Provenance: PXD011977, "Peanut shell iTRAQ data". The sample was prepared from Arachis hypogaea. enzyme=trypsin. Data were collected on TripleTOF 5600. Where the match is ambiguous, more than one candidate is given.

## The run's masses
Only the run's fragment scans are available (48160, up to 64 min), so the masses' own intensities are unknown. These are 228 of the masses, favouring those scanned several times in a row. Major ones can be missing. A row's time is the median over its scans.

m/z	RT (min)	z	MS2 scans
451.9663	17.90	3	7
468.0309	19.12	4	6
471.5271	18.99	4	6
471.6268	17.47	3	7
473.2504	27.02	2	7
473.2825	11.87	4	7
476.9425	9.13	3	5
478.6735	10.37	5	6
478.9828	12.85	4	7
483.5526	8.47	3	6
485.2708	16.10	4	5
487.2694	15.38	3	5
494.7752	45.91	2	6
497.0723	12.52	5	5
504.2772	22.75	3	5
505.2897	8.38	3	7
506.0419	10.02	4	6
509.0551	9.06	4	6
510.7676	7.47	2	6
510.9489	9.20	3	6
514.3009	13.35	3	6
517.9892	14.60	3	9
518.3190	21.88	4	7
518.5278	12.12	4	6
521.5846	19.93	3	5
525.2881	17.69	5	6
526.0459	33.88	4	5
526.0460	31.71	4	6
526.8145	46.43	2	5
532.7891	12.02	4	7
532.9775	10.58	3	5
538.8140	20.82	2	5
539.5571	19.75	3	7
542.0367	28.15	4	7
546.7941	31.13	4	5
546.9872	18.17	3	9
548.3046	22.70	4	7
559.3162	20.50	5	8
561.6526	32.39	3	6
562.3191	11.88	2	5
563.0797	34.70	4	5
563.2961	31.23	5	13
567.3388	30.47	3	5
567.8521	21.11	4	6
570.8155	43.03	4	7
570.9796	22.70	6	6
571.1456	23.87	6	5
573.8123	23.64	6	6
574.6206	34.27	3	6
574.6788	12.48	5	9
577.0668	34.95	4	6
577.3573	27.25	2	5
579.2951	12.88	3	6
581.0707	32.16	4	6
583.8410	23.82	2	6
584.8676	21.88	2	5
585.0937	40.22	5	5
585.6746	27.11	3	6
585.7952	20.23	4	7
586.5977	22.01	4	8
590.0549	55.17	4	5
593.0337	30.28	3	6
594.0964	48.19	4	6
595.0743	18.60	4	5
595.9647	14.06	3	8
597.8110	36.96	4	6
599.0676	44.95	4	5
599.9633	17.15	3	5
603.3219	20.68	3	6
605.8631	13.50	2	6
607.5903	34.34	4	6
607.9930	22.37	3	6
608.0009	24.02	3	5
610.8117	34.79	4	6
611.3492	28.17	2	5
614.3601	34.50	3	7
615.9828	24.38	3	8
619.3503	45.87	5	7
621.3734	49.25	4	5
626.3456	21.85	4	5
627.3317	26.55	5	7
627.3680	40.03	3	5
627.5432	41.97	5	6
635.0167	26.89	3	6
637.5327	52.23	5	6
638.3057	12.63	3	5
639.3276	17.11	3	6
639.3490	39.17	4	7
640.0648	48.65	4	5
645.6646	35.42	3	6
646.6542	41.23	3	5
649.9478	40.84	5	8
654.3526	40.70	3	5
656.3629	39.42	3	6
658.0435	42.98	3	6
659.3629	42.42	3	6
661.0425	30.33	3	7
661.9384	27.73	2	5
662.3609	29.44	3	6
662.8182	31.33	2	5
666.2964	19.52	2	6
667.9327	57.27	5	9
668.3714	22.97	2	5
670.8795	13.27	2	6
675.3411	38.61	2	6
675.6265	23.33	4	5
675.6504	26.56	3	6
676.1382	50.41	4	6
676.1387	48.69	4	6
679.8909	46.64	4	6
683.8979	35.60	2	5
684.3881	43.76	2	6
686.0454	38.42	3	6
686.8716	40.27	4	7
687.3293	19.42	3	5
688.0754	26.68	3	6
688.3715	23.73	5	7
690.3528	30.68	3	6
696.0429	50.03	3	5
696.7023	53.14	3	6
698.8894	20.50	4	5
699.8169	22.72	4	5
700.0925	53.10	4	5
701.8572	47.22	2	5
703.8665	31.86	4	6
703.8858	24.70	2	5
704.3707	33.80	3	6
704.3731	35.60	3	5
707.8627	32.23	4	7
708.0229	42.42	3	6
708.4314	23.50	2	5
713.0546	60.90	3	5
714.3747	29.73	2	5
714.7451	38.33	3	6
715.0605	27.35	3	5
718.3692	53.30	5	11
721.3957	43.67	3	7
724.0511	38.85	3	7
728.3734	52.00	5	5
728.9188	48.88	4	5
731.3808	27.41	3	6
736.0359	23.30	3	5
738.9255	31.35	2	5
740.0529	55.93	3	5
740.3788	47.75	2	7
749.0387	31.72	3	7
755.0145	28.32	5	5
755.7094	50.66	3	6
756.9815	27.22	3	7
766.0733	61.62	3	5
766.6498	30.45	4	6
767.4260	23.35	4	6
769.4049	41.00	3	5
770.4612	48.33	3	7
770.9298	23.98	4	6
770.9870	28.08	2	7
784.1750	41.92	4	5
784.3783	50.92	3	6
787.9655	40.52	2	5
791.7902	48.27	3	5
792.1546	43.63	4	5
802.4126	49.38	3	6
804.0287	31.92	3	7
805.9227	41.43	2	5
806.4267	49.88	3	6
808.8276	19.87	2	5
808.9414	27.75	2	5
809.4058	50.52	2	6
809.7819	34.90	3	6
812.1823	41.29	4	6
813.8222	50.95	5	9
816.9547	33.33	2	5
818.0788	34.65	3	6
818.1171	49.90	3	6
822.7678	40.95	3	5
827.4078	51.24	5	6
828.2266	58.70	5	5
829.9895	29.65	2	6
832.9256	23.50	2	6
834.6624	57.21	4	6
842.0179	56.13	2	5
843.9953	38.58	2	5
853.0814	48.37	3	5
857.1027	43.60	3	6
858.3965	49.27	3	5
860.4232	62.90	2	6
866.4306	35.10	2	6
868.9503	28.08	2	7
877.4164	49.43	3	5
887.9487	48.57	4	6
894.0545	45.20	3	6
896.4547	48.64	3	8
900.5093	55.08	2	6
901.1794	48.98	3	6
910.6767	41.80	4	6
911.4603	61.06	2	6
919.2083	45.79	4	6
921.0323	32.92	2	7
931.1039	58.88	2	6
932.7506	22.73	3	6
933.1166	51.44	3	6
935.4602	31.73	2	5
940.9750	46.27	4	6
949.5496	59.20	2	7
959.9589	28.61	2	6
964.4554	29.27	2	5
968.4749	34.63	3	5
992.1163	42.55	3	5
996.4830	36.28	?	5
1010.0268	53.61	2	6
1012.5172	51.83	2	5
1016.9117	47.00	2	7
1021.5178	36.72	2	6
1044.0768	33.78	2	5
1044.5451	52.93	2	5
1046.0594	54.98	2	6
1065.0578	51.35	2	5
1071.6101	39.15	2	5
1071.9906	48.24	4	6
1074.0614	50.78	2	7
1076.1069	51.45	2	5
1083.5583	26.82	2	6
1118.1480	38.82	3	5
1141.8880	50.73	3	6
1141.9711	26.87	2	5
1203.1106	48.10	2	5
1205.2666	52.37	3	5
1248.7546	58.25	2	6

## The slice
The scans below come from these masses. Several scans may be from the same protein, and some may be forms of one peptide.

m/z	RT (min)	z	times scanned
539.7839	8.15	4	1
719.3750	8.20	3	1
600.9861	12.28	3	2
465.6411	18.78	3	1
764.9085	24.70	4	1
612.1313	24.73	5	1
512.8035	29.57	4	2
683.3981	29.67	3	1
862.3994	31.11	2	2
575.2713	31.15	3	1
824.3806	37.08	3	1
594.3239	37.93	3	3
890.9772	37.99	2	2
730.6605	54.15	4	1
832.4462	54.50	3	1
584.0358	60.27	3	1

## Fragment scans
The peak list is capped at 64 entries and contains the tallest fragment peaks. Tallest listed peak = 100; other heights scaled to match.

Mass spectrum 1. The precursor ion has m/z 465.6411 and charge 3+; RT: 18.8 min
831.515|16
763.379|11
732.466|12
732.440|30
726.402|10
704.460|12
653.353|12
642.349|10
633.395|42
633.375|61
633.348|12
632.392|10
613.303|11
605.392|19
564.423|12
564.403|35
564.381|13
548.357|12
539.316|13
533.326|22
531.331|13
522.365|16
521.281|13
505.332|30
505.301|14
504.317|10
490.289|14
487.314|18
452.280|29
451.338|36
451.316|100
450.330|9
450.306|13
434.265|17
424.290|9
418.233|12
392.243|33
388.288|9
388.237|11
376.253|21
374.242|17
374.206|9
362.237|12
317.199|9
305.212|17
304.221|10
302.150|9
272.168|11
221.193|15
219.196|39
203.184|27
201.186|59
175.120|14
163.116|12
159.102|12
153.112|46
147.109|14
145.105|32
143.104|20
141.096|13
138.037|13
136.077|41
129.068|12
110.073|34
Candidate sequences:
1. [+304.2054]-SLQVVIK[+304.2054], 90%
Protein: Amidase domain-containing protein (Ahy_B03g062391, A0A444ZUG5)
What each peak is:
y1: 451.316
b3: 633.395
y2: 564.403
b1: 392.243
b2: 505.332
a3: 605.392
b2-H2O: 487.314
cleaved tag: 305.212
b5: 831.515
b4: 732.466
a4: 704.460

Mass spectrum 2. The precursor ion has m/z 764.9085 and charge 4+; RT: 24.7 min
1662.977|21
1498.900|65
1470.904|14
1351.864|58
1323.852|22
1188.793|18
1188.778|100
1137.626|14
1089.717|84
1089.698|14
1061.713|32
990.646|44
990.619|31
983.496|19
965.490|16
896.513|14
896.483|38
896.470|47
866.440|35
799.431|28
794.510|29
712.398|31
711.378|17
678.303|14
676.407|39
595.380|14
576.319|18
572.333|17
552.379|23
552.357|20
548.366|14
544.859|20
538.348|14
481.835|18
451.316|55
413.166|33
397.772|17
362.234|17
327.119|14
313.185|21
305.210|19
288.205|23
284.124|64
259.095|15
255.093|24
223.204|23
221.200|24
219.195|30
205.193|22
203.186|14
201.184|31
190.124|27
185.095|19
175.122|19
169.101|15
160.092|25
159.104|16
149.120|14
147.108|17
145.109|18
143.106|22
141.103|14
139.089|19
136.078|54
Candidate sequences:
1. [+304.2054]-GK[+304.2054]PVVVYFYPADESPSC[+57.0215]TK[+304.2054], 99%
Protein: Peroxiredoxin Q, chloroplastic (Ahy_B03g065230, A0A445A145)
What each peak is:
b5: 1089.717
b8: 1498.900
int. PAD: 284.124
b7: 1351.864
y1: 451.316
imm(Y): 136.078
b4: 990.646
y5: 896.483
int. PADE: 413.166
y3: 712.398
y4: 799.431
y2: 552.357
y6: 983.496
b6: 1188.793
b2++: 397.772
b1: 362.234
y6-H2O: 965.490

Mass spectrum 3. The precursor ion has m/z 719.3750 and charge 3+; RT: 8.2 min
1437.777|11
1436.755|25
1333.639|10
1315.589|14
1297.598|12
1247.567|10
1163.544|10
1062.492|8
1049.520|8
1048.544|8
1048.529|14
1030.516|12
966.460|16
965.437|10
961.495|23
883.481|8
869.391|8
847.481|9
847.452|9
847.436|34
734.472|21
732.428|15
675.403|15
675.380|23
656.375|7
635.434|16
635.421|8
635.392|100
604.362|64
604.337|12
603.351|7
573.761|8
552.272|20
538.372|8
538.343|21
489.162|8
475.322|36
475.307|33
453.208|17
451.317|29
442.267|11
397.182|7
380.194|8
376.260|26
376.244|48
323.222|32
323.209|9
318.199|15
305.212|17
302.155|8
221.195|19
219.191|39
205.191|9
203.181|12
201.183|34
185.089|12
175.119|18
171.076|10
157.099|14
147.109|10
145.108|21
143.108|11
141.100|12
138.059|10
Candidate sequences:
1. [+304.2054]-AVEAGDNSDTSAVPSK[+304.2054], 99%
Protein: Ras-related protein (Ahy_A08g039975, A0A445BY48)
What each peak is:
y3: 635.392
b3: 604.362
b1: 376.244
b2: 475.322
y1: 451.317
b7: 961.495
y4: 734.472
y2: 538.343
cleaved tag: 305.212
y3++: 318.199
b4: 675.403
b5: 732.428
b8: 1048.529
b8-H2O: 1030.516
b10-NH3: 1247.567
b9: 1163.544
b11-H2O: 1333.639
b6: 847.452

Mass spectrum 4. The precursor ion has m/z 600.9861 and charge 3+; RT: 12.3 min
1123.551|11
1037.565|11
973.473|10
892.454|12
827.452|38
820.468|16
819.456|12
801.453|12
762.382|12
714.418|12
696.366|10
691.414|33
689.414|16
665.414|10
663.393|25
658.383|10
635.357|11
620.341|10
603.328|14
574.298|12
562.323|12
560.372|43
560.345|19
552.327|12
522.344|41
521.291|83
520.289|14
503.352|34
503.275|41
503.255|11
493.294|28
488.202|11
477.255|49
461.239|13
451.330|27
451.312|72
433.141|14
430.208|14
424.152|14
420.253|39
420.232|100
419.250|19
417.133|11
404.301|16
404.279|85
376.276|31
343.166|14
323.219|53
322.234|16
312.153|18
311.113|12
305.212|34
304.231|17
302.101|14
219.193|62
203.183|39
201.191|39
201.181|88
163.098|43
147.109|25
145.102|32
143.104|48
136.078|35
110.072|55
Candidate sequences:
1. [+304.2054]-VVGMEDTNEAK[+304.2054], 99%
Protein: DNA replication licensing factor MCM5 (Ahy_A01g001332, A0A445EN43)
What each peak is:
b1: 404.279
y1: 451.312
b3: 560.372
cleaved tag: 305.212
b2: 503.352
b4: 691.414
b5: 820.468

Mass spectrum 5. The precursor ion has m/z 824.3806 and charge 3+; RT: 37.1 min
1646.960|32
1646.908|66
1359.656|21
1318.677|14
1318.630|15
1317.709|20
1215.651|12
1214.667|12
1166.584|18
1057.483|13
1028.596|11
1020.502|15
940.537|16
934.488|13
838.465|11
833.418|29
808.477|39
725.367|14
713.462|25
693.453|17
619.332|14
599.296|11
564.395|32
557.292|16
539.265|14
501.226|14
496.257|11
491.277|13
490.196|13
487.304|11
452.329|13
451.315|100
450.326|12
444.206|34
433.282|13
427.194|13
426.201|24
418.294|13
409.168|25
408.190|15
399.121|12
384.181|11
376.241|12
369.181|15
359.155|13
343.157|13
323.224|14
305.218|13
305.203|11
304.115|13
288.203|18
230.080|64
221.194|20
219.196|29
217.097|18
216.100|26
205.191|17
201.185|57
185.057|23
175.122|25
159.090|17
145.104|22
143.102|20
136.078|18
Candidate sequences:
1. DNLTLWTSDMQDDGADEIK[+304.2054], 99%
Protein: 14-3-3 domain-containing protein (Ahy_A07g033487, A0A445C9D4)
What each peak is:
y1: 451.315
b2: 230.080
y4: 808.477
b4: 444.206
y2: 564.395
b4-H2O: 426.201
y8: 1166.584
imm(W): 159.090
y3: 693.453
b5: 557.292
b6-H2O: 725.367
b3: 343.157
int. TSD: 304.115
int. WTSD: 490.196

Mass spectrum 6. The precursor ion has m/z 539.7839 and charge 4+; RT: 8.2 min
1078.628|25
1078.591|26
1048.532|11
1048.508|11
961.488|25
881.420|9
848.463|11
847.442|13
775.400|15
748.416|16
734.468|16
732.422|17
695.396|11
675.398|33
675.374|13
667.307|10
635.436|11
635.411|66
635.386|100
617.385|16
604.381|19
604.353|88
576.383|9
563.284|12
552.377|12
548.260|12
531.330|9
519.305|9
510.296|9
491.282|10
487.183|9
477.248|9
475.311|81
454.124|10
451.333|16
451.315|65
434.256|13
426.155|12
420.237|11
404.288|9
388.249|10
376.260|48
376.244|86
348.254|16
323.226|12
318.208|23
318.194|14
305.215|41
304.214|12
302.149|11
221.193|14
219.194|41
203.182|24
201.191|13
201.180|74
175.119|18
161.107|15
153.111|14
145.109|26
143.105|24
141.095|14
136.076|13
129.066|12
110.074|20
The same neutral mass as scan 3, in a different charge state and at about the same time. The peaks in common include scan 3's b3, b4, b5, b6, b7, b8, y1 and y4.
Candidate sequences:
1. [+304.2054]-AVEAGDNSDTSAVPSK[+304.2054], 99%
Protein: Ras-related protein (Ahy_A08g039975, A0A445BY48)
What each peak is:
b3: 604.353
b1: 376.244
b2: 475.311
y3: 635.411
y1: 451.315
b4: 675.398
b7: 961.488
y3++: 318.208
b5: 732.422
y3-H2O: 617.385
y4: 734.468
a1: 348.254
b6: 847.442
b8: 1048.532

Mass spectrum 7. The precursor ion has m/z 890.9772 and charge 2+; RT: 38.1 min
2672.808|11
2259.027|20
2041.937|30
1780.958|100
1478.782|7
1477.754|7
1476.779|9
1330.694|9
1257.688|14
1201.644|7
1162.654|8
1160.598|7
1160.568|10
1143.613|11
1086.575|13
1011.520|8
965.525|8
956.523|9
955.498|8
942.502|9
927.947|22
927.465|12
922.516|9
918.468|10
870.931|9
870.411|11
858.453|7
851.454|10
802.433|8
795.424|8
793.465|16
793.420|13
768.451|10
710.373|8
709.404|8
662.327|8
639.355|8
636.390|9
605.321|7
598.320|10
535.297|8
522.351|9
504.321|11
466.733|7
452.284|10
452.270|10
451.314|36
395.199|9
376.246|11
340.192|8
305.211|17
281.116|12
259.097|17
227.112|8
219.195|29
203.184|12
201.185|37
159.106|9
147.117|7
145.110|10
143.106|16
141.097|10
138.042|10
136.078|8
Candidate sequences:
1. [+304.2054]-FWATYIDEK[+304.2054], 90%
Protein: glutathione transferase (Ahy_B03g062659, A0A444ZV31)
What each peak is:
prec: 1780.958
y1: 451.314
cleaved tag: 305.211
b6: 1086.575
y7: 1143.613
b1: 452.284
b3: 709.404
imm(Y): 136.078
b5-H2O: 955.498

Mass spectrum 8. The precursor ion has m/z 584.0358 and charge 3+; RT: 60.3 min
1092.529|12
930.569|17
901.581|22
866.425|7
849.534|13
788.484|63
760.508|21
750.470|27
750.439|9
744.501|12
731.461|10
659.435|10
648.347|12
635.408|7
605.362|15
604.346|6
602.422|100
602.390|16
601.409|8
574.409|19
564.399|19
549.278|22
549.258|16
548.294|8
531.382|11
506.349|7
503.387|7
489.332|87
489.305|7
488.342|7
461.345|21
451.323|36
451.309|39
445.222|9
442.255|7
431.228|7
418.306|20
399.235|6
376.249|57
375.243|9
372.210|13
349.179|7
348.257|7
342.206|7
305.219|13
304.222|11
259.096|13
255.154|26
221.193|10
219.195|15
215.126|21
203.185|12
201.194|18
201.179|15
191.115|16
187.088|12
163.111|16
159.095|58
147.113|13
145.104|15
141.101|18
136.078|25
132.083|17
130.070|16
Candidate sequences:
1. [+304.2054]-ALIWLVDALK[+304.2054], 99%
Protein: CobQ/CobB/MinD/ParA nucleotide binding domain-containing protein (Ahy_A05g021916, A0A445CYT4)
What each peak is:
b3: 602.422
b2: 489.332
b4: 788.484
b1: 376.249
y1: 451.323
y4: 750.470
b5: 901.581
a2: 461.345
y2: 564.399
y5: 849.534
a1: 348.257

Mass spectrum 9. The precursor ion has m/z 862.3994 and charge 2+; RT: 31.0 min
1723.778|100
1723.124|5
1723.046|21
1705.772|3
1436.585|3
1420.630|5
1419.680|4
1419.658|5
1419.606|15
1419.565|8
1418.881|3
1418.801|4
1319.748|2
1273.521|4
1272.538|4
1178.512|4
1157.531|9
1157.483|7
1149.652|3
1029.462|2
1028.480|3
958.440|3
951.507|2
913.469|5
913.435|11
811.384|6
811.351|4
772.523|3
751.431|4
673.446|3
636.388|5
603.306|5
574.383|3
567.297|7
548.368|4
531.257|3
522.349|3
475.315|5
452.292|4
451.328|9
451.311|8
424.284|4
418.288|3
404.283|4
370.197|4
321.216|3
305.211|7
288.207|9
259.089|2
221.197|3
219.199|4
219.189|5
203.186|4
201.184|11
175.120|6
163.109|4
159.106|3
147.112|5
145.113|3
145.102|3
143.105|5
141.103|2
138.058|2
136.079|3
Candidate sequences:
1. [+304.2054]-FDEDFYGEELR, 99%
Protein: riboflavin kinase (Ahy_A03g011695, A0A445DRG8)
What each peak is:
y7: 913.435
y9: 1157.531
y2: 288.207
cleaved tag: 305.211
b2: 567.297
b4: 811.384
y1: 175.120
y5: 603.306
y10: 1272.538
a1: 424.284
b7: 1178.512
b5: 958.440
y8: 1028.480

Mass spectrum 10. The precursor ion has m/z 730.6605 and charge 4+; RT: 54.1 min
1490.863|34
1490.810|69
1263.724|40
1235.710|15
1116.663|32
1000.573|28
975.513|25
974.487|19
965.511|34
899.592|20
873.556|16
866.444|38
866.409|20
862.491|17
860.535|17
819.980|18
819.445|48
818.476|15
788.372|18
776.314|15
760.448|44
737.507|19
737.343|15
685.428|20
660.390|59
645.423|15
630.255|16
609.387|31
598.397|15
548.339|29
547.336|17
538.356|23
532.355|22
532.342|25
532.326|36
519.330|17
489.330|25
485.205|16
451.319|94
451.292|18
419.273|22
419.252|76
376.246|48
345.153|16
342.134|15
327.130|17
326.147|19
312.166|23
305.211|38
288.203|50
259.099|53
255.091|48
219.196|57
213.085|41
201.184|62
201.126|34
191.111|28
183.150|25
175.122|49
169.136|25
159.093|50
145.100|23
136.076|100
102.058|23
Candidate sequences:
1. [+304.2054]-AIGVDLLNNPDLVATDPVISFK[+304.2054], 90%
Protein: chitinase (Ahy_A01g003887, A0A445EUL2)
What each peak is:
y1: 451.319
b1: 376.246
b5: 760.448
y9-H2O: 1263.724
cleaved tag: 305.211
b2: 489.330
y3: 685.428
b4: 645.423
y2: 598.397

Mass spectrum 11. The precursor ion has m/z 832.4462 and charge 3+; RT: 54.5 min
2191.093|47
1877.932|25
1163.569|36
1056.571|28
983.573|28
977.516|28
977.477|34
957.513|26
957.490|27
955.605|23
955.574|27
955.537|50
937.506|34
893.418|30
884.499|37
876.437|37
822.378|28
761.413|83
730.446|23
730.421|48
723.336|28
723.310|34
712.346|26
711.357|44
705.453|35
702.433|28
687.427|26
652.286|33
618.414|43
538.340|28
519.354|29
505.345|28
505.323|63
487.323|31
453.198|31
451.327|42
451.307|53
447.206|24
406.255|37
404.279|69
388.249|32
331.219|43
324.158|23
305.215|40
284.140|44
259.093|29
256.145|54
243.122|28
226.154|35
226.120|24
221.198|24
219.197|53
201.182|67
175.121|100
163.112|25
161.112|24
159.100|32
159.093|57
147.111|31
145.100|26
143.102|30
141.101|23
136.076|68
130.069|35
Candidate sequences:
1. [+304.2054]-TLVSYSPWIASVAAAIDDRR, 90%
Protein: Subtilisin-like protease (Ahy_A04g020354, A0A445DHJ8)
What each peak is:
y1: 175.121
imm(Y): 136.076
imm(W): 159.093
b6: 955.537
b3: 618.414
y2: 331.219
cleaved tag: 305.215
b1: 406.255
b4: 705.453
b2: 519.354
b4-H2O: 687.427
y17: 1877.932

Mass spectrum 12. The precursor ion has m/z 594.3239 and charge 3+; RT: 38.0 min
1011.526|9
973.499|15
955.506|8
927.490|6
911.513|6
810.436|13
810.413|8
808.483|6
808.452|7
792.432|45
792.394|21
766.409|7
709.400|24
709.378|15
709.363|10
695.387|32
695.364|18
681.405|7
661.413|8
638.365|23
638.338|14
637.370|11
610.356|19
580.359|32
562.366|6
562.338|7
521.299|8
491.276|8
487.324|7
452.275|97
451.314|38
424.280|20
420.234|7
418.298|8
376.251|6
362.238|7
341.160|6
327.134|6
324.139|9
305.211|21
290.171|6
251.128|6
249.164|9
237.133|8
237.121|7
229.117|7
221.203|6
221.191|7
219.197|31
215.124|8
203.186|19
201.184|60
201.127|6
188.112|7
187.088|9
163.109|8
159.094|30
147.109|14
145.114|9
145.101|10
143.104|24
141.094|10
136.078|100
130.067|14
The same neutral mass as scan 7, at another charge and at about the same time. Shared peaks include that scan's b1, b3 and y1.
Candidate sequences:
1. [+304.2054]-FWATYIDEK[+304.2054], 99%
Protein: glutathione transferase (Ahy_B03g062659, A0A444ZV31)
What each peak is:
imm(Y): 136.078
b1: 452.275
b4-H2O: 792.432
y1: 451.314
y2: 580.359
y3: 695.387
imm(W): 159.094
b3: 709.400
b2: 638.365
cleaved tag: 305.211
a1: 424.280
a2: 610.356
b5: 973.499
b4: 810.436
b5-H2O: 955.506
a3: 681.405
int. ID: 229.117
y4: 808.483

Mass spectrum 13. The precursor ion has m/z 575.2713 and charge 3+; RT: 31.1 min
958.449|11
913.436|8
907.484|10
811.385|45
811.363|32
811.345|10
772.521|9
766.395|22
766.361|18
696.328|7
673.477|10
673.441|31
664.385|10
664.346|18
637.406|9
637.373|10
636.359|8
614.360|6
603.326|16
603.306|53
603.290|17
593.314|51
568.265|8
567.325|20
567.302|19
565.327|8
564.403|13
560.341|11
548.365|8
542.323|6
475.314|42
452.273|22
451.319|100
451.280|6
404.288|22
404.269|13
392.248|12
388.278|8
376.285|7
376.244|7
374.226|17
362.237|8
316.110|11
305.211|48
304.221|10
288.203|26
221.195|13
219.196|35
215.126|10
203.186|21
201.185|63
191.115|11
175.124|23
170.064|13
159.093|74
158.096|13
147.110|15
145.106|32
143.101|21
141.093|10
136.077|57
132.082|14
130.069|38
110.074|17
Same neutral mass as scan 9, at another charge and at about the same time. Recurring here: scan 9's b2, b4, b5, y2, y5 and y7.
Candidate sequences:
1. [+304.2054]-FDEDFYGEELR, 99%
Protein: riboflavin kinase (Ahy_A03g011695, A0A445DRG8)
What each peak is:
imm(Y): 136.077
y5: 603.306
cleaved tag: 305.211
b4: 811.385
y2: 288.203
b1: 452.273
b2: 567.302
y6: 766.361
b5: 958.449
y7: 913.436

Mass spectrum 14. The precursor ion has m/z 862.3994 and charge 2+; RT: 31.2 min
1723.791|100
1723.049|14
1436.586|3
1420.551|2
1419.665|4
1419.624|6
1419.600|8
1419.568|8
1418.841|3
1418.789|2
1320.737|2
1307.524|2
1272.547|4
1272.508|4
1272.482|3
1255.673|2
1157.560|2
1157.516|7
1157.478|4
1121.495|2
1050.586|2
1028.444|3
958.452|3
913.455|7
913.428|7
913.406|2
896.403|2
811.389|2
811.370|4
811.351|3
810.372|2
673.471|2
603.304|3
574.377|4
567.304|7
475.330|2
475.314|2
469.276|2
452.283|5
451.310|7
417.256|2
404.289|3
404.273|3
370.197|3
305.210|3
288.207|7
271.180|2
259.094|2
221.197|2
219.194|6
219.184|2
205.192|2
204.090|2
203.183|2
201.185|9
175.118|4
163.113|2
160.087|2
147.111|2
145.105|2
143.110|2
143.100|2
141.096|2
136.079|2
The same precursor as scan 9 and at about the same time. The peaks in common include scan 9's b4, b5, y1, y2, y5, y7, y9 and y10.
Candidate sequences:
1. [+304.2054]-FDEDFYGEELR, 99%
Protein: riboflavin kinase (Ahy_A03g011695, A0A445DRG8)
What each peak is:
y7: 913.428
b2: 567.304
y2: 288.207
y9: 1157.516
b1: 452.283
y1: 175.118
y10: 1272.547
b4: 811.370
b5: 958.452
cleaved tag: 305.210
y5: 603.304
b9: 1436.586
y8: 1028.444
imm(Y): 136.079
b6: 1121.495
y2-NH3: 271.180
y7-NH3: 896.403

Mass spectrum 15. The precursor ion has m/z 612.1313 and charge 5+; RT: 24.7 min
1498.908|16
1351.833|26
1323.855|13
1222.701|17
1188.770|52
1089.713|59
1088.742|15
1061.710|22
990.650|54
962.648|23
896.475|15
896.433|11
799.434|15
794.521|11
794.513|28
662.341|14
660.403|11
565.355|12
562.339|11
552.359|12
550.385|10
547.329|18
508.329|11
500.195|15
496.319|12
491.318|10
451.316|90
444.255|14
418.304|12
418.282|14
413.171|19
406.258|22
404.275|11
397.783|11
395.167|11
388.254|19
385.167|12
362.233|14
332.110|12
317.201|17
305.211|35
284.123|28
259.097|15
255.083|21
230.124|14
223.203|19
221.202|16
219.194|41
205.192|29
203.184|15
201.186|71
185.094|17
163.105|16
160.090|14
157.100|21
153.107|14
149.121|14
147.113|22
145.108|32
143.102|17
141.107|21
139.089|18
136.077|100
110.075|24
The same neutral mass as scan 2, in a different charge state and at about the same time. The peaks in common include scan 2's b4, b5, b6, b8, y1, y2, y4 and y5.
Candidate sequences:
1. [+304.2054]-GK[+304.2054]PVVVYFYPADESPSC[+57.0215]TK[+304.2054], 99%
Protein: Peroxiredoxin Q, chloroplastic (Ahy_B03g065230, A0A445A145)
What each peak is:
imm(Y): 136.077
y1: 451.316
b5: 1089.713
b4: 990.650
b6: 1188.770
cleaved tag: 305.211
int. PAD: 284.123
b7: 1351.833
a4: 962.648
b8: 1498.908
y4: 799.434
int. PADES: 500.195
y5: 896.475
b1: 362.233
a7: 1323.855
y2: 552.359
b2: 794.521

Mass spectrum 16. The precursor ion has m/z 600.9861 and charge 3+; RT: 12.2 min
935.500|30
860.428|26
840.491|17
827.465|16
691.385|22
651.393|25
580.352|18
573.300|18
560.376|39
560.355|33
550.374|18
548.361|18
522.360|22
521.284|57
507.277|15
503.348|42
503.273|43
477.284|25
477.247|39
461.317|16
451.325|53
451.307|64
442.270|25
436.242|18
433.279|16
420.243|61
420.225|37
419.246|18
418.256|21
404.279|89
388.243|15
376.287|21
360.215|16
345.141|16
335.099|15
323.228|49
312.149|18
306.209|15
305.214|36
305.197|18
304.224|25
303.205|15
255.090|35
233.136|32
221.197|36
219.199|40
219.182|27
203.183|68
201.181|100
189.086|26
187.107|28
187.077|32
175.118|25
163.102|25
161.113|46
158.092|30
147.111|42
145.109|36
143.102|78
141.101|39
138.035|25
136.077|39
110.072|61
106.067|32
Same precursor as scan 4 and at about the same time. Recurring here: scan 4's b1, b2 and b3.
Candidate sequences:
1. [+304.2054]-VVGMEDTNEAK[+304.2054], 90%
Protein: DNA replication licensing factor MCM5 (Ahy_A01g001332, A0A445EN43)
What each peak is:
b1: 404.279
y1: 451.325
b2: 503.348
b3: 560.376
cleaved tag: 305.214
y3: 651.393
y2: 522.360
a1: 376.287

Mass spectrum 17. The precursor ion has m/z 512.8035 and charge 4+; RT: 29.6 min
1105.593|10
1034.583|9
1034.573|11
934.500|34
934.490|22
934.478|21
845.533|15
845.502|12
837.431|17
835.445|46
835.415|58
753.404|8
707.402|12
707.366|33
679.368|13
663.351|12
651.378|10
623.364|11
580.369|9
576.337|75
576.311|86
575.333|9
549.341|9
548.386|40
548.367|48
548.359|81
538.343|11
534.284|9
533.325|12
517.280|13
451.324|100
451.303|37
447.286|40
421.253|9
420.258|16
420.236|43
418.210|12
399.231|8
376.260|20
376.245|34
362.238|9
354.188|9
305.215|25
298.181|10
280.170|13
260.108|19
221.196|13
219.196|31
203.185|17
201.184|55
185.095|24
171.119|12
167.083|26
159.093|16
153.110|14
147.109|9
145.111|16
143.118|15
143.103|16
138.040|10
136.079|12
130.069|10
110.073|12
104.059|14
Candidate sequences:
1. [+304.2054]-AAEMQVVAVPSLPK[+304.2054], 99%
Protein: riboflavin kinase (Ahy_A03g011695, A0A445DRG8)
What each peak is:
y1: 451.324
b3: 576.337
b5: 835.415
y2: 548.367
b2: 447.286
b6: 934.500
b1: 376.245
b4: 707.366
y5: 845.533
a4: 679.368
y8-NH3++: 549.341

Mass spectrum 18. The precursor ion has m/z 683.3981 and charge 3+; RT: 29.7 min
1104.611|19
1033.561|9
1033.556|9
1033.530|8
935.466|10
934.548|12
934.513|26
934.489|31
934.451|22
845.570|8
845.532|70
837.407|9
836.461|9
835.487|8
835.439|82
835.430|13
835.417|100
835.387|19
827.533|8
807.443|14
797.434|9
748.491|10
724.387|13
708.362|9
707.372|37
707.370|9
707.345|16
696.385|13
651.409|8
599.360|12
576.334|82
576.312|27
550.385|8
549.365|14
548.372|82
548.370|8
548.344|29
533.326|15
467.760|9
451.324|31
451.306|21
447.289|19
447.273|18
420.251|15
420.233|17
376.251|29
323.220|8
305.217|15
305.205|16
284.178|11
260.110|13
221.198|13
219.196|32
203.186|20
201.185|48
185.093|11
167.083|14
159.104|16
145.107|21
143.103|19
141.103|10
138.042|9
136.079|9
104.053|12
The same neutral mass as scan 17, in a different charge state and at about the same time. The peaks in common include scan 17's b2, b3, b4, b5, b6, y1, y2 and y5.
Candidate sequences:
1. [+304.2054]-AAEMQVVAVPSLPK[+304.2054], 99%
Protein: riboflavin kinase (Ahy_A03g011695, A0A445DRG8)
What each peak is:
b3: 576.334
y5: 845.532
y1: 451.324
b6: 934.489
b1: 376.251
a3: 548.344
b8: 1104.611
b2: 447.289
b5: 835.430
imm(M): 104.053
y4: 748.491
b4: 707.370
b7: 1033.561
y2: 548.370
y5-H2O: 827.533

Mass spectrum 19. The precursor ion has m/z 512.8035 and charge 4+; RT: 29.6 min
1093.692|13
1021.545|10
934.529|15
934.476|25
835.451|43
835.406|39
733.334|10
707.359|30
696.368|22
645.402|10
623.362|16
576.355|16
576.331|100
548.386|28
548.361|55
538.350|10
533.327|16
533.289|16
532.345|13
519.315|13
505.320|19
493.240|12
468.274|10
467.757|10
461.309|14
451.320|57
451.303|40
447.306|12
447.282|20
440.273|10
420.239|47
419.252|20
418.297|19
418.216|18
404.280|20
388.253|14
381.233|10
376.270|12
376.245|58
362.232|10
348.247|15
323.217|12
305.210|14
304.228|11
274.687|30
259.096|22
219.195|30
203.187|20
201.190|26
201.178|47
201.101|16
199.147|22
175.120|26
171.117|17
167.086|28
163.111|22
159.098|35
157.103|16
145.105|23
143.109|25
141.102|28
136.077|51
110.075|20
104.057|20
Same precursor as scan 17 and at about the same time. Recurring here: that scan's b1, b2, b3, b4, b5, y1 and y2.
Candidate sequences:
1. [+304.2054]-AAEMQVVAVPSLPK[+304.2054], 90%
Protein: riboflavin kinase (Ahy_A03g011695, A0A445DRG8)
What each peak is:
b3: 576.331
b1: 376.245
y1: 451.320
y2: 548.361
b5: 835.406
y2++: 274.687
b4: 707.359
b6: 934.476
b2: 447.282
a1: 348.247
cleaved tag: 305.210

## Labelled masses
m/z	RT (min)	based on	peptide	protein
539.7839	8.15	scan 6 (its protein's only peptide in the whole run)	[+304.2054]-AVEAGDNSDTSAVPSK[+304.2054]	Ras-related protein (A0A445BY48) (rests on one peptide)
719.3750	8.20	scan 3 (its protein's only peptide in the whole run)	[+304.2054]-AVEAGDNSDTSAVPSK[+304.2054]	Ras-related protein (A0A445BY48) (rests on one peptide)
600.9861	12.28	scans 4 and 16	[+304.2054]-VVGMEDTNEAK[+304.2054]	DNA replication licensing factor MCM5 (A0A445EN43)
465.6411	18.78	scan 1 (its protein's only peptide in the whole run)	[+304.2054]-SLQVVIK[+304.2054]	Amidase domain-containing protein (A0A444ZUG5) (rests on one peptide)
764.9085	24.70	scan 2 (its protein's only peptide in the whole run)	[+304.2054]-GK[+304.2054]PVVVYFYPADESPSC[+57.0215]TK[+304.2054]	Peroxiredoxin Q, chloroplastic (A0A445A145) (rests on one peptide)
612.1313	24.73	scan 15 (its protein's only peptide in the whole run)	[+304.2054]-GK[+304.2054]PVVVYFYPADESPSC[+57.0215]TK[+304.2054]	Peroxiredoxin Q, chloroplastic (A0A445A145) (rests on one peptide)
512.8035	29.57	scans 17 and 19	[+304.2054]-AAEMQVVAVPSLPK[+304.2054]	riboflavin kinase (A0A445DRG8)
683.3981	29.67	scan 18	[+304.2054]-AAEMQVVAVPSLPK[+304.2054]	riboflavin kinase (A0A445DRG8)
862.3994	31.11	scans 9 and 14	[+304.2054]-FDEDFYGEELR	riboflavin kinase (A0A445DRG8)
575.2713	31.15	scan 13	[+304.2054]-FDEDFYGEELR	riboflavin kinase (A0A445DRG8)
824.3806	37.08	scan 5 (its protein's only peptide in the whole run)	DNLTLWTSDMQDDGADEIK[+304.2054]	14-3-3 domain-containing protein (A0A445C9D4) (rests on one peptide)
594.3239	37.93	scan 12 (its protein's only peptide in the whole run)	[+304.2054]-FWATYIDEK[+304.2054]	glutathione transferase (A0A444ZV31) (rests on one peptide)
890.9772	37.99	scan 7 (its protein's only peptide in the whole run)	[+304.2054]-FWATYIDEK[+304.2054]	glutathione transferase (A0A444ZV31) (rests on one peptide)
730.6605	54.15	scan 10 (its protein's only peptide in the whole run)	[+304.2054]-AIGVDLLNNPDLVATDPVISFK[+304.2054]	chitinase (A0A445EUL2) (rests on one peptide)
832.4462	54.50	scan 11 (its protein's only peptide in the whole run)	[+304.2054]-TLVSYSPWIASVAAAIDDRR	Subtilisin-like protease (A0A445DHJ8) (rests on one peptide)
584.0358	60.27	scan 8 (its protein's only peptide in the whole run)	[+304.2054]-ALIWLVDALK[+304.2054]	CobQ/CobB/MinD/ParA nucleotide binding domain-containing protein (A0A445CYT4) (rests on one peptide)

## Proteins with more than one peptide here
- Scans 9, 13, 14, 17, 18 and 19: 2 peptides of riboflavin kinase (Ahy_A03g011695, A0A445DRG8). These scans cover residues 262-275 and 396-406 of its 457 residues.